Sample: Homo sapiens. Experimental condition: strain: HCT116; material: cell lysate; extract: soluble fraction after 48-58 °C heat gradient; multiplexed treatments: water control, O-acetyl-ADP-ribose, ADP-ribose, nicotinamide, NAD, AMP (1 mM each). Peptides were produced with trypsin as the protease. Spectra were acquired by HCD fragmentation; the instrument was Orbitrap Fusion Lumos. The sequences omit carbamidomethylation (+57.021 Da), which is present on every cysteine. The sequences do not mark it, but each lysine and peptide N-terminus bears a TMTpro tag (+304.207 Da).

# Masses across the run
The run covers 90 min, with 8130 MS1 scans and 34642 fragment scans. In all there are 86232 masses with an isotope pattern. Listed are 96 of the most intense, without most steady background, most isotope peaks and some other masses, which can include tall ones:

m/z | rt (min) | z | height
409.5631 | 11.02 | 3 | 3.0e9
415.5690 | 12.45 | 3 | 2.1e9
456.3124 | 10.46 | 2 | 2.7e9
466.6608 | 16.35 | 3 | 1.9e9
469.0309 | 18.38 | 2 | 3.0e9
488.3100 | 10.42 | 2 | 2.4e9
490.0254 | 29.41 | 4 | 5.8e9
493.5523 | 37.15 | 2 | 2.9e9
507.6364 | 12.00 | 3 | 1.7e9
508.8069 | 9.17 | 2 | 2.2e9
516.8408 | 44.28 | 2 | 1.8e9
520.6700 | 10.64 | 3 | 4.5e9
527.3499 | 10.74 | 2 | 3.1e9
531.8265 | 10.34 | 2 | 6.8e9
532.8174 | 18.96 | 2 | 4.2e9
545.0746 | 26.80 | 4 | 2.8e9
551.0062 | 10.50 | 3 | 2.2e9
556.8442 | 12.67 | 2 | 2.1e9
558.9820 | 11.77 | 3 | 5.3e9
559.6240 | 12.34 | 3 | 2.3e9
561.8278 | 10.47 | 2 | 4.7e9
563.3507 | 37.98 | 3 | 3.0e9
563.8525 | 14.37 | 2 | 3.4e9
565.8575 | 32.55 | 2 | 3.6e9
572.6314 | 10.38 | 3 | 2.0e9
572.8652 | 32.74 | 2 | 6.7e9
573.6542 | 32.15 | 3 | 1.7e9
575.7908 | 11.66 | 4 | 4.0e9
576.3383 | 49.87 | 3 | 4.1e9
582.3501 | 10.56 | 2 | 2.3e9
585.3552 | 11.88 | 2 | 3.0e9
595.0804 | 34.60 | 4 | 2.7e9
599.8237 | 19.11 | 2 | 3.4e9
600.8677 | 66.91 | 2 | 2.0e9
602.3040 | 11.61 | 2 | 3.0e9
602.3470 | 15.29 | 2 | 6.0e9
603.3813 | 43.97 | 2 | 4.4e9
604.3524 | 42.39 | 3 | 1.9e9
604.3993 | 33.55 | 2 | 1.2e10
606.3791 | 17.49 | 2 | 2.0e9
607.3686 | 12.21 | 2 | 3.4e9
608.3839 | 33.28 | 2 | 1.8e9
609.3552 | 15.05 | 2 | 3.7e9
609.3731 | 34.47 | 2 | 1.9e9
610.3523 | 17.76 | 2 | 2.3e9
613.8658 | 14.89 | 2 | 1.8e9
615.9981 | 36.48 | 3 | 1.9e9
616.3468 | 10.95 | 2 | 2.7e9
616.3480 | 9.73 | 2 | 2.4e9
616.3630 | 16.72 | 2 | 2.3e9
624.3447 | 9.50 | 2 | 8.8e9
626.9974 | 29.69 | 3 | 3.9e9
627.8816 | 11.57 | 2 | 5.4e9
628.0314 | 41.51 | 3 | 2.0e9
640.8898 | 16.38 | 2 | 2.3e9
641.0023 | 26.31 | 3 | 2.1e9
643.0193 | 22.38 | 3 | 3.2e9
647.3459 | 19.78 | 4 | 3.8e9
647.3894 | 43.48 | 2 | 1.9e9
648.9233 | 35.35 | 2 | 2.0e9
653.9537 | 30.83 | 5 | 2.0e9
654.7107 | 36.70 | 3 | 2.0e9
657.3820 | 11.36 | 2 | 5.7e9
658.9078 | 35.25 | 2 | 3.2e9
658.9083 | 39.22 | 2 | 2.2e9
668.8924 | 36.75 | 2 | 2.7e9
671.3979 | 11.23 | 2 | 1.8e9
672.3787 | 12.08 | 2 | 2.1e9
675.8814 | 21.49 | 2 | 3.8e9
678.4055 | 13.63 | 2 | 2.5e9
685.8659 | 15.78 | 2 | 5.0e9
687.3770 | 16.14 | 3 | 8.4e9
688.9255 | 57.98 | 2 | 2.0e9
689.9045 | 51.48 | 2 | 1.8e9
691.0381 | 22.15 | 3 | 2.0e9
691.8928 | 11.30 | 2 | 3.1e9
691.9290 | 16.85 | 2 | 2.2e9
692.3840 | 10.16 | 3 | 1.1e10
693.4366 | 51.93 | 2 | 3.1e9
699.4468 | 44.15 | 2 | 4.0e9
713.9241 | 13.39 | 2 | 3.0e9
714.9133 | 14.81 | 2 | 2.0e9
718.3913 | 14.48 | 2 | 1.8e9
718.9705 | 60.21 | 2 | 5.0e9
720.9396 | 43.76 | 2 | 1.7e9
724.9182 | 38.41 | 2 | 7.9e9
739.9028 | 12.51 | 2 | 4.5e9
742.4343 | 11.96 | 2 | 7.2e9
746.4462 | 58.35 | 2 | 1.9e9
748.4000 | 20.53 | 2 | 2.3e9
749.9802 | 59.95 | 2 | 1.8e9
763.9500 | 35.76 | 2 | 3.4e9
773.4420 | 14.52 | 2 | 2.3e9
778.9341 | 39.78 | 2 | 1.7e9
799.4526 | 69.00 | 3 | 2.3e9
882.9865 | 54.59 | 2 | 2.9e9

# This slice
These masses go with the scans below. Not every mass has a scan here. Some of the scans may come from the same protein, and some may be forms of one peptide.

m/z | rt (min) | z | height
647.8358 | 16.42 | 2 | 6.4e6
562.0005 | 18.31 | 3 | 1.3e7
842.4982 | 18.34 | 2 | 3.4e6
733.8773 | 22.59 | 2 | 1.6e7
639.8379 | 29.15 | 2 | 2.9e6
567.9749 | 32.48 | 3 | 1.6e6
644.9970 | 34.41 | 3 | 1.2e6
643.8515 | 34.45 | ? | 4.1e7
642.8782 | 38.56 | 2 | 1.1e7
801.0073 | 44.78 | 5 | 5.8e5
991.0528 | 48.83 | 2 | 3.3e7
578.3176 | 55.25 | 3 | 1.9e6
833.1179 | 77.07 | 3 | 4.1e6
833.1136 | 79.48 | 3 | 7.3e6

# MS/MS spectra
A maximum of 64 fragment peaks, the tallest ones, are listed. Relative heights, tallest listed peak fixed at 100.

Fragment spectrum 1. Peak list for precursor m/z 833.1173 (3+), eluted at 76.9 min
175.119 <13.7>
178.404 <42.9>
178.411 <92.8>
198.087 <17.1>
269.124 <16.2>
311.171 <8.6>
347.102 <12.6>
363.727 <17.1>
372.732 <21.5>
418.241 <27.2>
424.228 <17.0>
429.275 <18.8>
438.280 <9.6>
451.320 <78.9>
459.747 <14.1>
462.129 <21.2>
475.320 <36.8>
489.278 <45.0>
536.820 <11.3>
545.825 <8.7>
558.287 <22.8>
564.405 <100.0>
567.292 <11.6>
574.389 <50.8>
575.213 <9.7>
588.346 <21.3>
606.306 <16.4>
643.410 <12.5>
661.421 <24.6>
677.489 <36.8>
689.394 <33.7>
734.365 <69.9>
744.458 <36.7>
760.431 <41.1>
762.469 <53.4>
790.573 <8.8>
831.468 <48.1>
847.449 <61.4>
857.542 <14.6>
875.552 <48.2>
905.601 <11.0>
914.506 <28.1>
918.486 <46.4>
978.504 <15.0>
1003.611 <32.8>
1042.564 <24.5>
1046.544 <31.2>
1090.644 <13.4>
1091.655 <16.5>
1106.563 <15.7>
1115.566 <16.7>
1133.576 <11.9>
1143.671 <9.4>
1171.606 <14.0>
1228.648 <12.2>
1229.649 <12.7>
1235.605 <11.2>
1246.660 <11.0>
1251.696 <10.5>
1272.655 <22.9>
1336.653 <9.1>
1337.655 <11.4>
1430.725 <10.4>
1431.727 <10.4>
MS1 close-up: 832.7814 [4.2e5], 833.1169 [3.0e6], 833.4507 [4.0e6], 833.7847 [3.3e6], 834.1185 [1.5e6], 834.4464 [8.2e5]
Interpretation: GLVSTLQSATEQM(+15.99)AATVAGSVR 99%
Matched peaks:
- 175.119: y1
- 418.241: y4
- 489.278: y5
- 588.346: y6
- 689.394: y7
- 760.431: y8
- 831.468: y9
- 978.504: y10
- 1106.563: y11
- 1235.605: y12
- 1336.653: y13
- 475.320: b2
- 574.389: b3
- 661.421: b4
- 762.469: b5
- 875.552: b6
- 1003.611: b7
- 1090.644: b8
- 914.506: y10-CH4SO
- 1042.564: y11-CH4SO
- 1171.606: y12-CH4SO
- 1272.655: y13-CH4SO
- 1430.725: y15-CH4SO
- 643.410: b4-H2O
- 744.458: b5-H2O
- 857.542: b6-H2O
- 1143.671: b9-H2O
- 1091.655: b8 M+1
- 1337.655: y13 M+1
- 1431.727: y15-CH4SO M+1

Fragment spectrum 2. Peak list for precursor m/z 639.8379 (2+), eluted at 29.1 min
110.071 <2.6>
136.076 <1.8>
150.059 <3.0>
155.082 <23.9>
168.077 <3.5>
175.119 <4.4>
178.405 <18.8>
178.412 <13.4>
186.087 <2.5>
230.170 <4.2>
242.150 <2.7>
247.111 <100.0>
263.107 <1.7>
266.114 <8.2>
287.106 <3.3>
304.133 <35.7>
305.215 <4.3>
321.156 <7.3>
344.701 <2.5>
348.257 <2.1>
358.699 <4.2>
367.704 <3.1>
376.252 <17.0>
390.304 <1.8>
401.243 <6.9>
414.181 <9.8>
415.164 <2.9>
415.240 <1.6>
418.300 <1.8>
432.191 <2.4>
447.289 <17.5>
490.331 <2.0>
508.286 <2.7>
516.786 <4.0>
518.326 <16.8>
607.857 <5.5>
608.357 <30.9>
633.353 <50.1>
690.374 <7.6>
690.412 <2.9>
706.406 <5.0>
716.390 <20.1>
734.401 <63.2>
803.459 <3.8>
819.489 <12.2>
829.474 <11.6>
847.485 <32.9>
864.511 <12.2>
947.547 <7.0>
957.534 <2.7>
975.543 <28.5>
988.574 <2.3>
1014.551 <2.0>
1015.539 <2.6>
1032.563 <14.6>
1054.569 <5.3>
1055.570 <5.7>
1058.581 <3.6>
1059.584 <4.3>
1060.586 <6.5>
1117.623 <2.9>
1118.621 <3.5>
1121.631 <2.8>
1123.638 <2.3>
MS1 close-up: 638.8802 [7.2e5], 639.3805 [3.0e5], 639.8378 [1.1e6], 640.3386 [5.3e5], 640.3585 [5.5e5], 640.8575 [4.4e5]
Interpretation: AAADTLQGPM 99%
Matched peaks:
- 150.059: y1
- 247.111: y2
- 304.133: y3
- 432.191: y4
- 376.252: b1
- 447.289: b2
- 518.326: b3
- 633.353: b4
- 734.401: b5
- 847.485: b6
- 975.543: b7
- 1032.563: b8
- 414.181: y4-H2O
- 415.164: y4-NH3
- 716.390: b5-H2O
- 829.474: b6-H2O
- 957.534: b7-H2O
- 1014.551: b8-H2O
- 1015.539: b8-NH3
- 348.257: a1
- 490.331: a3
- 706.406: a5
- 819.489: a6
- 947.547: a7
- 155.082: internal-GP
- 186.087: internal-QG
- 242.150: internal-LQ
- 305.215: whole tag

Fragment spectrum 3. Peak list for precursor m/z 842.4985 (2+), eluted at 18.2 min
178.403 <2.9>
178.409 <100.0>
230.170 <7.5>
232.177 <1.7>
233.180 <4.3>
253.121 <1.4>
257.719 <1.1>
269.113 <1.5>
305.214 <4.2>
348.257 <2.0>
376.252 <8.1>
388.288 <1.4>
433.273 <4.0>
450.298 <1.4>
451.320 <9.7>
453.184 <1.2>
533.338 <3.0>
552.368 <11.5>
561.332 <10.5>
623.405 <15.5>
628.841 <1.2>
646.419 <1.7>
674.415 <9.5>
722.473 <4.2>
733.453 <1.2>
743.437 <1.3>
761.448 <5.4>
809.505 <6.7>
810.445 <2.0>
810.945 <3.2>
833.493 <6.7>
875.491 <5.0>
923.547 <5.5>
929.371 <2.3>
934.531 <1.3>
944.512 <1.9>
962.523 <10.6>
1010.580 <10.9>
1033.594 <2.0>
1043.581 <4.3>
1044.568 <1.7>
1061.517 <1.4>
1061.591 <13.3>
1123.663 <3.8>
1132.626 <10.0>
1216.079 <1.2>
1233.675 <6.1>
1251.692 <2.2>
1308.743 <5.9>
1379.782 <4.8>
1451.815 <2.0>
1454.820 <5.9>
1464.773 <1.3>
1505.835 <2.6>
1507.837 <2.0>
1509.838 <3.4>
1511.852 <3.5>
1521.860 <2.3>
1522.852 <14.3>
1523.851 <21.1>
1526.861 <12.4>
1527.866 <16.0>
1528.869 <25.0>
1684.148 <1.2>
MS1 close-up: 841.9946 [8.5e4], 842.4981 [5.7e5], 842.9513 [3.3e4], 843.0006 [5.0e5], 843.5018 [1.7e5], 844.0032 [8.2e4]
Interpretation: AGQLSNSVATK 99%
Matched peaks:
- 451.320: y1
- 552.368: y2
- 623.405: y3
- 722.473: y4
- 809.505: y5
- 923.547: y6
- 1010.580: y7
- 1123.663: y8
- 1308.743: y10
- 376.252: b1
- 433.273: b2
- 561.332: b3
- 674.415: b4
- 761.448: b5
- 875.491: b6
- 962.523: b7
- 1061.591: b8
- 1132.626: b9
- 1233.675: b10
- 743.437: b5-H2O
- 944.512: b7-H2O
- 1043.581: b8-H2O
- 1044.568: b8-NH3
- 348.257: a1
- 533.338: a3
- 646.419: a4
- 733.453: a5
- 934.531: a7
- 1033.594: a8
- 833.493: prec-H2O^2+
- 305.214: whole tag

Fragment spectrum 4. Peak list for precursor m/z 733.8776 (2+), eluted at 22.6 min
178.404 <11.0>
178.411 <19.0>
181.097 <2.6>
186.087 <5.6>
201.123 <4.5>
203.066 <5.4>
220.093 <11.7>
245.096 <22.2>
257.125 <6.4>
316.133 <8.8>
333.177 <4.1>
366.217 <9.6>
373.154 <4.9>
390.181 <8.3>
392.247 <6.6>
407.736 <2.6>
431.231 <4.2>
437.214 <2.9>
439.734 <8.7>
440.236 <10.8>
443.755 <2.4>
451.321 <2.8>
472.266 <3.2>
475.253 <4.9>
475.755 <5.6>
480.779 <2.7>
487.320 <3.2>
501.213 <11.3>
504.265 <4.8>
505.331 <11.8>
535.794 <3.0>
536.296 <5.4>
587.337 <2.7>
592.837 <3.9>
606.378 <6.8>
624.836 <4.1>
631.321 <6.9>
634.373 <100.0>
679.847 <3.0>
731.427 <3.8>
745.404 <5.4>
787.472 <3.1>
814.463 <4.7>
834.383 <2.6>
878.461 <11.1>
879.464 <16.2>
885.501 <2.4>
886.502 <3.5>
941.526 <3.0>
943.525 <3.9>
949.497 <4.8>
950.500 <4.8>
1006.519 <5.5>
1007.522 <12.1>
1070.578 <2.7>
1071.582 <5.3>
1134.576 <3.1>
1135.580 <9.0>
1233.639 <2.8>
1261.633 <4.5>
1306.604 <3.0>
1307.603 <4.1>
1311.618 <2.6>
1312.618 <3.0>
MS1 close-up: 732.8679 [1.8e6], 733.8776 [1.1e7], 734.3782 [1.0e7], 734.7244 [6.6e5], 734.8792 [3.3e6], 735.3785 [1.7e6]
Interpretation: SLEPM(+15.99)AGQLSN 99%
Matched peaks:
- 220.093: y2
- 333.177: y3
- 392.247: b1
- 505.331: b2
- 634.373: b3
- 731.427: b4
- 878.461: b5
- 949.497: b6
- 1006.519: b7
- 1134.576: b8
- 203.066: y2-NH3
- 487.320: b2-H2O
- 814.463: b5-CH4SO
- 885.501: b6-CH4SO
- 1070.578: b8-CH4SO
- 606.378: a3
- 257.125: internal-AGQ
- 316.133: internal-PM(+15.99)A
- 373.154: internal-PM(+15.99)AG
- 501.213: internal-PM(+15.99)AGQ
- 950.500: b6 M+1

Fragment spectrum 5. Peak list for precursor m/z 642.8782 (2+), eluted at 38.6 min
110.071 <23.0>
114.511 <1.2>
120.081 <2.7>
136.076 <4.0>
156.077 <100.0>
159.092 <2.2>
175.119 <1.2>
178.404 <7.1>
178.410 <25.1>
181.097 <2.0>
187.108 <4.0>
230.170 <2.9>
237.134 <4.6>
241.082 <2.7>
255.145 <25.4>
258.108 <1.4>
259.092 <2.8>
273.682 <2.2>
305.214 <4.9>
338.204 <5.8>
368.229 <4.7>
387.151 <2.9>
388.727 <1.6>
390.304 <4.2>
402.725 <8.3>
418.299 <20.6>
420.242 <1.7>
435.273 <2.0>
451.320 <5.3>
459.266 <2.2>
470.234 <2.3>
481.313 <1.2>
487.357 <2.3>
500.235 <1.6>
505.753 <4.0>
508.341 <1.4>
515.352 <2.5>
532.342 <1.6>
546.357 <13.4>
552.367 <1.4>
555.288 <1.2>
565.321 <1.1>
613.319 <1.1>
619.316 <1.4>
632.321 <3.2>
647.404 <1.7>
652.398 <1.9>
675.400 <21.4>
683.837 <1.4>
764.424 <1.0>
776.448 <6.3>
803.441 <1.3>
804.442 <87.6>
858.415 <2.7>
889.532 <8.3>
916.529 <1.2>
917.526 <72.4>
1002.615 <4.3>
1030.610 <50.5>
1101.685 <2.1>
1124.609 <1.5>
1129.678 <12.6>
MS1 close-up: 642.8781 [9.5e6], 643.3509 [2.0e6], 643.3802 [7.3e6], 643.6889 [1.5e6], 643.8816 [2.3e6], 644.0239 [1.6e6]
Interpretation: IQEEILVH 99%
Matched peaks:
- 156.077: y1
- 255.145: y2
- 368.229: y3
- 481.313: y4
- 418.299: b1
- 546.357: b2
- 675.400: b3
- 804.442: b4
- 917.526: b5
- 1030.610: b6
- 1129.678: b7
- 237.134: y2-H2O
- 390.304: a1
- 647.404: a3
- 776.448: a4
- 889.532: a5
- 1002.615: a6
- 1101.685: a7
- 241.082: internal-EE-H2O
- 258.108: internal-QE
- 259.092: internal-EE
- 387.151: internal-QEE
- 500.235: internal-QEEI
- 110.071: H immonium
- 305.214: whole tag

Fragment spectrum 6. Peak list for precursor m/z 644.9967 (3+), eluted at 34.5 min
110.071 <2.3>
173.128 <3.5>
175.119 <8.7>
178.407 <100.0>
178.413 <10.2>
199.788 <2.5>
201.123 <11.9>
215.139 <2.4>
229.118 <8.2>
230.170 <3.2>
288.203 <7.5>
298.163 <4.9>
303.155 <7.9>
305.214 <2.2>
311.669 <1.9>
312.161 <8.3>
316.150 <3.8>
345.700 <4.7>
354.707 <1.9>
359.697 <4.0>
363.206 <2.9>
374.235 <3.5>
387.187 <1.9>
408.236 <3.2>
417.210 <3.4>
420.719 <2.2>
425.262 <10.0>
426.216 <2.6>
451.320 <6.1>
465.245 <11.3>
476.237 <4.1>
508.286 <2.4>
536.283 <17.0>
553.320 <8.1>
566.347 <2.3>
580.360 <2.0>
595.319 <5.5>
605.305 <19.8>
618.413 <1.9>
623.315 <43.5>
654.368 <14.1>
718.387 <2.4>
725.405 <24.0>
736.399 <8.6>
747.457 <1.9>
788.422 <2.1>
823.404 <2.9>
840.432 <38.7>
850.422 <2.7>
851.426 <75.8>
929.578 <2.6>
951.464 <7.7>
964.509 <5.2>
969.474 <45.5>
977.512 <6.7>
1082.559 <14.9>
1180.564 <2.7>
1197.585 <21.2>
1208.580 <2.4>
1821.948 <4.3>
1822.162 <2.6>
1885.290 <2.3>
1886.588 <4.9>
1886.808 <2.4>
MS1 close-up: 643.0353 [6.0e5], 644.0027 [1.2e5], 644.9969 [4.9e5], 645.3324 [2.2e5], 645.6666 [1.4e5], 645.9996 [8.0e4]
Interpretation: CASIDIEDATQHLR 99%
Matched peaks:
- 175.119: y1
- 288.203: y2
- 425.262: y3
- 553.320: y4
- 654.368: y5
- 725.405: y6
- 363.206: y6^2+
- 840.432: y7
- 420.719: y7^2+
- 969.474: y8
- 1082.559: y9
- 1197.585: y10
- 465.245: b1
- 536.283: b2
- 623.315: b3
- 736.399: b4
- 851.426: b5
- 964.509: b6
- 1208.580: b8
- 408.236: y3-NH3
- 951.464: y8-H2O
- 476.237: y8-H2O^2+
- 1180.564: y10-NH3
- 605.305: b3-H2O
- 718.387: b4-H2O
- 508.286: a2
- 595.319: a3
- 173.128: internal-SI-CO
- 201.123: internal-SI
- 229.118: internal-ID
- 316.150: internal-SID
- 387.187: internal-ASID
- 110.071: H immonium
- 305.214: whole tag

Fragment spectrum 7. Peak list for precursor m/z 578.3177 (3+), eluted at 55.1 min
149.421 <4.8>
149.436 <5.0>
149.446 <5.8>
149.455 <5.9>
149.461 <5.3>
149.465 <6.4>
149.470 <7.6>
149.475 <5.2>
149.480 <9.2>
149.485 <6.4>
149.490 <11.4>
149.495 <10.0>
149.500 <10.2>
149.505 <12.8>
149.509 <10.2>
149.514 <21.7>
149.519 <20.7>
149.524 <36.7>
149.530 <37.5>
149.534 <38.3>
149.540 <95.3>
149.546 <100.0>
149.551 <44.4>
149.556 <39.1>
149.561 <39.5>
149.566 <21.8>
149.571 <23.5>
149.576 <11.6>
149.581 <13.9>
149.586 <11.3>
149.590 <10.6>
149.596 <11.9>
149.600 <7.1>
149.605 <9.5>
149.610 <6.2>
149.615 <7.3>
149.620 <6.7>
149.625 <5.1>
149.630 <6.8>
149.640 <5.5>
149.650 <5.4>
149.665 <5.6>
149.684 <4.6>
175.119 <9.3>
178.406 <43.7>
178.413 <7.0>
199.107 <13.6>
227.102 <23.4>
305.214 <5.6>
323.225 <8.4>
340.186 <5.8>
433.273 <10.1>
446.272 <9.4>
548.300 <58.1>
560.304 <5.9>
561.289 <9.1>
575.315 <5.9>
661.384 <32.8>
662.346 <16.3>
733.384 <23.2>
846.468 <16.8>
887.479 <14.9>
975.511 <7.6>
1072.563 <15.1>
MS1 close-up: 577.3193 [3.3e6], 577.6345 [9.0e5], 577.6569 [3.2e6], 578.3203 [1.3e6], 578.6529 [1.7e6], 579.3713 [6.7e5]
Interpretation: QDIPEIASEALSR 99%
Matched peaks:
- 175.119: y1
- 446.272: y4
- 575.315: y5
- 662.346: y6
- 733.384: y7
- 846.468: y8
- 975.511: y9
- 1072.563: y10
- 433.273: b1
- 548.300: b2
- 661.384: b3
- 887.479: b5
- 305.214: whole tag

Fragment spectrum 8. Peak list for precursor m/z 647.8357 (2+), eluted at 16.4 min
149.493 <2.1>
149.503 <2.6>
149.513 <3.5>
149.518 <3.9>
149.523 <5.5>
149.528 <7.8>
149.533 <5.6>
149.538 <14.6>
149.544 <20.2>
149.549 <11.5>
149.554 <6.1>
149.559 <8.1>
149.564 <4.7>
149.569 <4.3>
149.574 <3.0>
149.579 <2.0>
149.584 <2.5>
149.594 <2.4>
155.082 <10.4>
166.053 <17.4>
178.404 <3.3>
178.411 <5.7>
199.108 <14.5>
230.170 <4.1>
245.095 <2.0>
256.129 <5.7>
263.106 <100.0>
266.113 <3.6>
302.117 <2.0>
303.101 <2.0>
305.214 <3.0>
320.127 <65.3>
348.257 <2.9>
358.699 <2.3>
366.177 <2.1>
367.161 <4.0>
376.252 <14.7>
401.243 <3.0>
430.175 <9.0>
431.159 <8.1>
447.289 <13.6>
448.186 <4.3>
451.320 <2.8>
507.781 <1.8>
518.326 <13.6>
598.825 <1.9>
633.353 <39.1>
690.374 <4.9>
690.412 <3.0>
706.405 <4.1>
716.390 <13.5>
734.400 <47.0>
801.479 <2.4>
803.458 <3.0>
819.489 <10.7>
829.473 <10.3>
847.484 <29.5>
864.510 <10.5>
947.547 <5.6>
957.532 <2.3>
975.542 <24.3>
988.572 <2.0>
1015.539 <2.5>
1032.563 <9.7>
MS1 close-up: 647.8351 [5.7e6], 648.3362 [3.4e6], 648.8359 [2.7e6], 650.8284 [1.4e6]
Compared with scan 2, this peptide measures about 16.00 Da heavier. Recurring here: scan 2's b1, b2, b3, b4, b5, b6, b7 and b8. Moved by the same mass: that scan's y1 to 166.053, y2 to 263.106, y3 to 320.127, y4 to 448.186.
Interpretation: AAADTLQGPM(+15.99) 99%
Matched peaks:
- 166.053: y1
- 263.106: y2
- 320.127: y3
- 448.186: y4
- 376.252: b1
- 447.289: b2
- 518.326: b3
- 633.353: b4
- 734.400: b5
- 847.484: b6
- 975.542: b7
- 1032.563: b8
- 199.108: y2-CH4SO
- 245.095: y2-H2O
- 256.129: y3-CH4SO
- 302.117: y3-H2O
- 430.175: y4-H2O
- 431.159: y4-NH3
- 716.390: b5-H2O
- 829.473: b6-H2O
- 957.532: b7-H2O
- 1015.539: b8-NH3
- 348.257: a1
- 706.405: a5
- 819.489: a6
- 947.547: a7
- 155.082: internal-GP
- 305.214: whole tag

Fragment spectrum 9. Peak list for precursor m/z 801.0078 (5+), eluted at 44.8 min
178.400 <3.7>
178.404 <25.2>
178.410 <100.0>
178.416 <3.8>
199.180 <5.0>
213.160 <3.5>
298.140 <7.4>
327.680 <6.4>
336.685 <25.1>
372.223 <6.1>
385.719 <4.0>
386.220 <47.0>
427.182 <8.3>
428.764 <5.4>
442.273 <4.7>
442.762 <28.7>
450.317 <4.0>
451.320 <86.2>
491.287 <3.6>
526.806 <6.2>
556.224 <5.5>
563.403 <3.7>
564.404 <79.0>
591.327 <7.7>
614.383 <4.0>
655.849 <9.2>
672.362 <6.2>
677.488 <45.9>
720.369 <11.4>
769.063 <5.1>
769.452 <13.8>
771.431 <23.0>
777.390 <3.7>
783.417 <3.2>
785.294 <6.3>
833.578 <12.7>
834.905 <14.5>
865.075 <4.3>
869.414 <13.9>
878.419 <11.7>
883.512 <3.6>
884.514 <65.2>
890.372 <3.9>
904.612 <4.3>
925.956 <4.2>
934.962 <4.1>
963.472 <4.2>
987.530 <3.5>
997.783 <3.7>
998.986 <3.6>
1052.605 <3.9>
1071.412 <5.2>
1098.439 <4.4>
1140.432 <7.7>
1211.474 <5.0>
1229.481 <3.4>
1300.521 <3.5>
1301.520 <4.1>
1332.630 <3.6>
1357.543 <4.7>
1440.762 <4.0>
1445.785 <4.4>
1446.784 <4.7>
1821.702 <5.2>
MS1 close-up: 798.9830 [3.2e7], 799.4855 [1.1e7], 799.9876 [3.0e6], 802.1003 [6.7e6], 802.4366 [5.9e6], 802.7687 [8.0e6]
Interpretation: HTEVLPAEEENDSLGADGTHGAGAM(+15.99)ESAAGVLIK 99%
Matched peaks:
- 451.320: y1
- 564.404: y2
- 677.488: y3
- 833.578: y5
- 904.612: y6
- 442.273: b1
- 672.362: b3
- 336.685: b3^2+
- 771.431: b4
- 386.220: b4^2+
- 884.514: b5
- 442.762: b5^2+
- 491.287: b6^2+
- 1052.605: b7
- 526.806: b7^2+
- 591.327: b8^2+
- 655.849: b9^2+
- 720.369: b10^2+
- 777.390: b11^2+
- 834.905: b12^2+
- 878.419: b13^2+
- 934.962: b14^2+
- 963.472: b15^2+
- 998.986: b16^2+
- 327.680: b3-H2O^2+
- 869.414: b13-H2O^2+
- 925.956: b14-H2O^2+
- 213.160: internal-VL
- 298.140: internal-PAE
- 427.182: internal-PAEE
- 556.224: internal-PAEEE

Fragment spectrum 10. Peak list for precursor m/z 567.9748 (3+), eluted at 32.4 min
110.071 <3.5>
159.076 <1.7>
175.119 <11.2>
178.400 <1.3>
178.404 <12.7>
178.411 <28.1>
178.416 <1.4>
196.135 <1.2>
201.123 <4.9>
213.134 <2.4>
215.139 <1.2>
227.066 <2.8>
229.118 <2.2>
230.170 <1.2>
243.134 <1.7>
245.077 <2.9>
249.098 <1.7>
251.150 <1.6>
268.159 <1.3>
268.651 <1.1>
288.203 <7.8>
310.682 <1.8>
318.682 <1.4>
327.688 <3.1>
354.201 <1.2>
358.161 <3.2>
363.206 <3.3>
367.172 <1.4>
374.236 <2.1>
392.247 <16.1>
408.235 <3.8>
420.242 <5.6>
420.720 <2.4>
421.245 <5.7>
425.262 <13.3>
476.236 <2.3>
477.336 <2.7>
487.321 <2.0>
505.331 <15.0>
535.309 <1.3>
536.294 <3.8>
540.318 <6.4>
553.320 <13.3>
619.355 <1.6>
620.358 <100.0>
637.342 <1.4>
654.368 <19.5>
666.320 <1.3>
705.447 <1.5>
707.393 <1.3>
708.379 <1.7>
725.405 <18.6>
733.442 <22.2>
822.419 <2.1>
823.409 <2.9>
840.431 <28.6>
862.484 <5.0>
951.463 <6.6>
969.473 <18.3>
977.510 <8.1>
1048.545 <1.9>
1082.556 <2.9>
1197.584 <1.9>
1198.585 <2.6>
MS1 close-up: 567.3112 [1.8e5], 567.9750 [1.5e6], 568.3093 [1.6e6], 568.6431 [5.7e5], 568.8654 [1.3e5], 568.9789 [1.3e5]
Compared with scan 6, this peptide measures about 231.07 Da lighter. The peaks in common include scan 6's y5, y6, y6^2+, y7, y7^2+, y8, y9 and y10. Moved by the same mass: that scan's b3 to 392.247 (b1 here), b4 to 505.331 (b2 here), b5 to 620.358 (b3 here), b6 to 733.442 (b4 here), b8 to 977.510 (b6 here).
Interpretation: SIDIEDATQHLR 99%
Matched peaks:
- 175.119: y1
- 288.203: y2
- 425.262: y3
- 213.134: y3^2+
- 553.320: y4
- 654.368: y5
- 327.688: y5^2+
- 725.405: y6
- 363.206: y6^2+
- 840.431: y7
- 420.720: y7^2+
- 969.473: y8
- 1082.556: y9
- 1197.584: y10
- 392.247: b1
- 505.331: b2
- 620.358: b3
- 733.442: b4
- 862.484: b5
- 977.510: b6
- 1048.545: b7
- 408.235: y3-NH3
- 535.309: y4-H2O
- 536.294: y4-NH3
- 268.651: y4-NH3^2+
- 637.342: y5-NH3
- 318.682: y5-H2O^2+
- 707.393: y6-H2O
- 708.379: y6-NH3
- 354.201: y6-H2O^2+
- 822.419: y7-H2O
- 823.409: y7-NH3
- 951.463: y8-H2O
- 476.236: y8-H2O^2+
- 487.321: b2-H2O
- 477.336: a2
- 705.447: a4
- 201.123: internal-ID-CO
- 215.139: internal-IE-CO
- 227.066: internal-ED-H2O
- 229.118: internal-ID
- 243.134: internal-IE
- 245.077: internal-ED
- 251.150: internal-HL
- 358.161: internal-DIE
- 367.172: internal-TQH
- 110.071: H immonium
- 1198.585: y10 M+1

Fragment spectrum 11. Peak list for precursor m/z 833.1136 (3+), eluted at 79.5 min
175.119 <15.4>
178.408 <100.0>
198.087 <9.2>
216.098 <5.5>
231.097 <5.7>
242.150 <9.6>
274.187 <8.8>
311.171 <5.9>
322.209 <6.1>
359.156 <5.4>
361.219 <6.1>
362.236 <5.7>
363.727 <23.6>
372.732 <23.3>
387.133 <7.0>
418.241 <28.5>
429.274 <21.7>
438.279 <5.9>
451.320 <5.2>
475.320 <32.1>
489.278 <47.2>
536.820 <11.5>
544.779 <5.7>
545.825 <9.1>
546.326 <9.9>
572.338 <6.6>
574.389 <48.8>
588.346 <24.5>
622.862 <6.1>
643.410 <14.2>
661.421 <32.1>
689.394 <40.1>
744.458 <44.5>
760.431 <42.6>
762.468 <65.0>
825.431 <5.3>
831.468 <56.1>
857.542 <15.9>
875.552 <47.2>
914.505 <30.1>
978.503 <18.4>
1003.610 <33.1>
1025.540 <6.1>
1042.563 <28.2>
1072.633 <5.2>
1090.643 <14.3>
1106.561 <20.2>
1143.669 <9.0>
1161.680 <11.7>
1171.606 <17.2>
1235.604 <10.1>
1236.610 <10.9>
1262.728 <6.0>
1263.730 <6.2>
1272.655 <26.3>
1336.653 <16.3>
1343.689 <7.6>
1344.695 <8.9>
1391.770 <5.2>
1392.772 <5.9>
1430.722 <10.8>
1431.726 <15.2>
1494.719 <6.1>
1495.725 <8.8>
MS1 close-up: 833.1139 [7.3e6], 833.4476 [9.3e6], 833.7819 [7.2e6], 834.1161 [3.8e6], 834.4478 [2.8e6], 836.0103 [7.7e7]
The same precursor as scan 1, but 3 min later. Recurring here: scan 1's y6, y7, y8, y9, y10, y11, y12 and y13.
Interpretation: GLVSTLQSATEQM(+15.99)AATVAGSVR 99%
Matched peaks:
- 175.119: y1
- 274.187: y2
- 361.219: y3
- 418.241: y4
- 489.278: y5
- 588.346: y6
- 689.394: y7
- 760.431: y8
- 831.468: y9
- 978.503: y10
- 1106.561: y11
- 1235.604: y12
- 1336.653: y13
- 1494.719: y15
- 362.236: b1
- 475.320: b2
- 574.389: b3
- 661.421: b4
- 762.468: b5
- 875.552: b6
- 1003.610: b7
- 1090.643: b8
- 1161.680: b9
- 1262.728: b10
- 1391.770: b11
- 914.505: y10-CH4SO
- 1042.563: y11-CH4SO
- 544.779: y11-H2O^2+
- 1171.606: y12-CH4SO
- 1272.655: y13-CH4SO
- 1343.689: y14-CH4SO
- 1430.722: y15-CH4SO
- 643.410: b4-H2O
- 744.458: b5-H2O
- 857.542: b6-H2O
- 1072.633: b8-H2O
- 1143.669: b9-H2O
- 198.087: internal-QS-H2O
- 216.098: internal-QS
- 231.097: internal-TE
- 242.150: internal-LQ
- 359.156: internal-TEQ
- 1236.610: y12 M+1
- 1263.730: b10 M+1
- 1344.695: y14-CH4SO M+1
- 1392.772: b11 M+1
- 1431.726: y15-CH4SO M+1
- 1495.725: y15 M+1

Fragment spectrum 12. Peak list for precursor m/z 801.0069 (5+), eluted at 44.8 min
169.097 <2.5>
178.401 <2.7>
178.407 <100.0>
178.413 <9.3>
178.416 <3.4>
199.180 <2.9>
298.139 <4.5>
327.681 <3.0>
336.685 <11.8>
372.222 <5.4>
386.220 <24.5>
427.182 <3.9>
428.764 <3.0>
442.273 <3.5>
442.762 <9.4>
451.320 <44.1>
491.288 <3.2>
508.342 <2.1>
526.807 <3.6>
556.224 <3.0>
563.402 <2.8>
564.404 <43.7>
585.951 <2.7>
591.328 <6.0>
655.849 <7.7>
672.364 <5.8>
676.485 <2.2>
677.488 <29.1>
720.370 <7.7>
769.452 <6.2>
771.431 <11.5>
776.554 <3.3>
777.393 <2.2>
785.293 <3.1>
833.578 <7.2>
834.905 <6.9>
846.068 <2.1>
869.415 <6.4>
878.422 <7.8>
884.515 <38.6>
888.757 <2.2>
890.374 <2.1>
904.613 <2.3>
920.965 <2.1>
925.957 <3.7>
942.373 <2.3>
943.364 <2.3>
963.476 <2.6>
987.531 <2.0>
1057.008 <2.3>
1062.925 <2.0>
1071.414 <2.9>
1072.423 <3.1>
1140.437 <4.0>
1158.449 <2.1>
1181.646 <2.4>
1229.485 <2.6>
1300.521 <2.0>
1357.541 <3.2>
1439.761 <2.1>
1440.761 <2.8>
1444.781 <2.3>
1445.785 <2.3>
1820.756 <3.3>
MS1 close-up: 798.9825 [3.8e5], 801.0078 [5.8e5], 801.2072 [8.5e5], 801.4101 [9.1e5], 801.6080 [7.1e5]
The same precursor as scan 9 and at about the same time. The peaks in common include that scan's b12^2+, b13^2+, b15^2+, y1, y2, y3, y5 and y6.
Interpretation: HTEVLPAEEENDSLGADGTHGAGAM(+15.99)ESAAGVLIK 99%
Matched peaks:
- 451.320: y1
- 564.404: y2
- 677.488: y3
- 776.554: y4
- 833.578: y5
- 904.613: y6
- 442.273: b1
- 672.364: b3
- 336.685: b3^2+
- 771.431: b4
- 386.220: b4^2+
- 884.515: b5
- 442.762: b5^2+
- 491.288: b6^2+
- 526.807: b7^2+
- 1181.646: b8
- 591.328: b8^2+
- 655.849: b9^2+
- 720.370: b10^2+
- 777.393: b11^2+
- 834.905: b12^2+
- 878.422: b13^2+
- 963.476: b15^2+
- 327.681: b3-H2O^2+
- 869.415: b13-H2O^2+
- 925.957: b14-H2O^2+
- 169.097: internal-PA
- 298.139: internal-PAE
- 427.182: internal-PAEE
- 556.224: internal-PAEEE

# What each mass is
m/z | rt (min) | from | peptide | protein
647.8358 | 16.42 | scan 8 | AAADTLQGPM(+15.99) | EDC4
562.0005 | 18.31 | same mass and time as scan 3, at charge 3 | AGQLSNSVATK | EDC4
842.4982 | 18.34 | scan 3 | AGQLSNSVATK | EDC4
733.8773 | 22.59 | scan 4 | SLEPM(+15.99)AGQLSN | EDC4
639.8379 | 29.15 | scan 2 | AAADTLQGPM | EDC4
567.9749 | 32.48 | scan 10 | SIDIEDATQHLR | EDC4
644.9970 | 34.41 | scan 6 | CASIDIEDATQHLR | EDC4
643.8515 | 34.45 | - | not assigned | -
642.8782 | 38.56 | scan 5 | IQEEILVH | EDC4
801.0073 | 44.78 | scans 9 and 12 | HTEVLPAEEENDSLGADGTHGAGAM(+15.99)ESAAGVLIK | EDC4
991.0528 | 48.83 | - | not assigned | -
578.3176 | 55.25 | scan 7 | QDIPEIASEALSR | EDC4
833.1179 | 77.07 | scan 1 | GLVSTLQSATEQM(+15.99)AATVAGSVR | EDC4
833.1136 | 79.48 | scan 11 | GLVSTLQSATEQM(+15.99)AATVAGSVR | EDC4

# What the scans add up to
- Scans 1, 2, 3, 4, 5, 6, 7, 8, 9, 10, 11 and 12: 9 peptides of Enhancer of mRNA-decapping protein 4 (EDC4, Q6P2E9). These scans cover residues 4-17, 213-220, 474-507, 742-754, 1058-1073, 1101-1110 and 1176-1197 of its 1401 residues.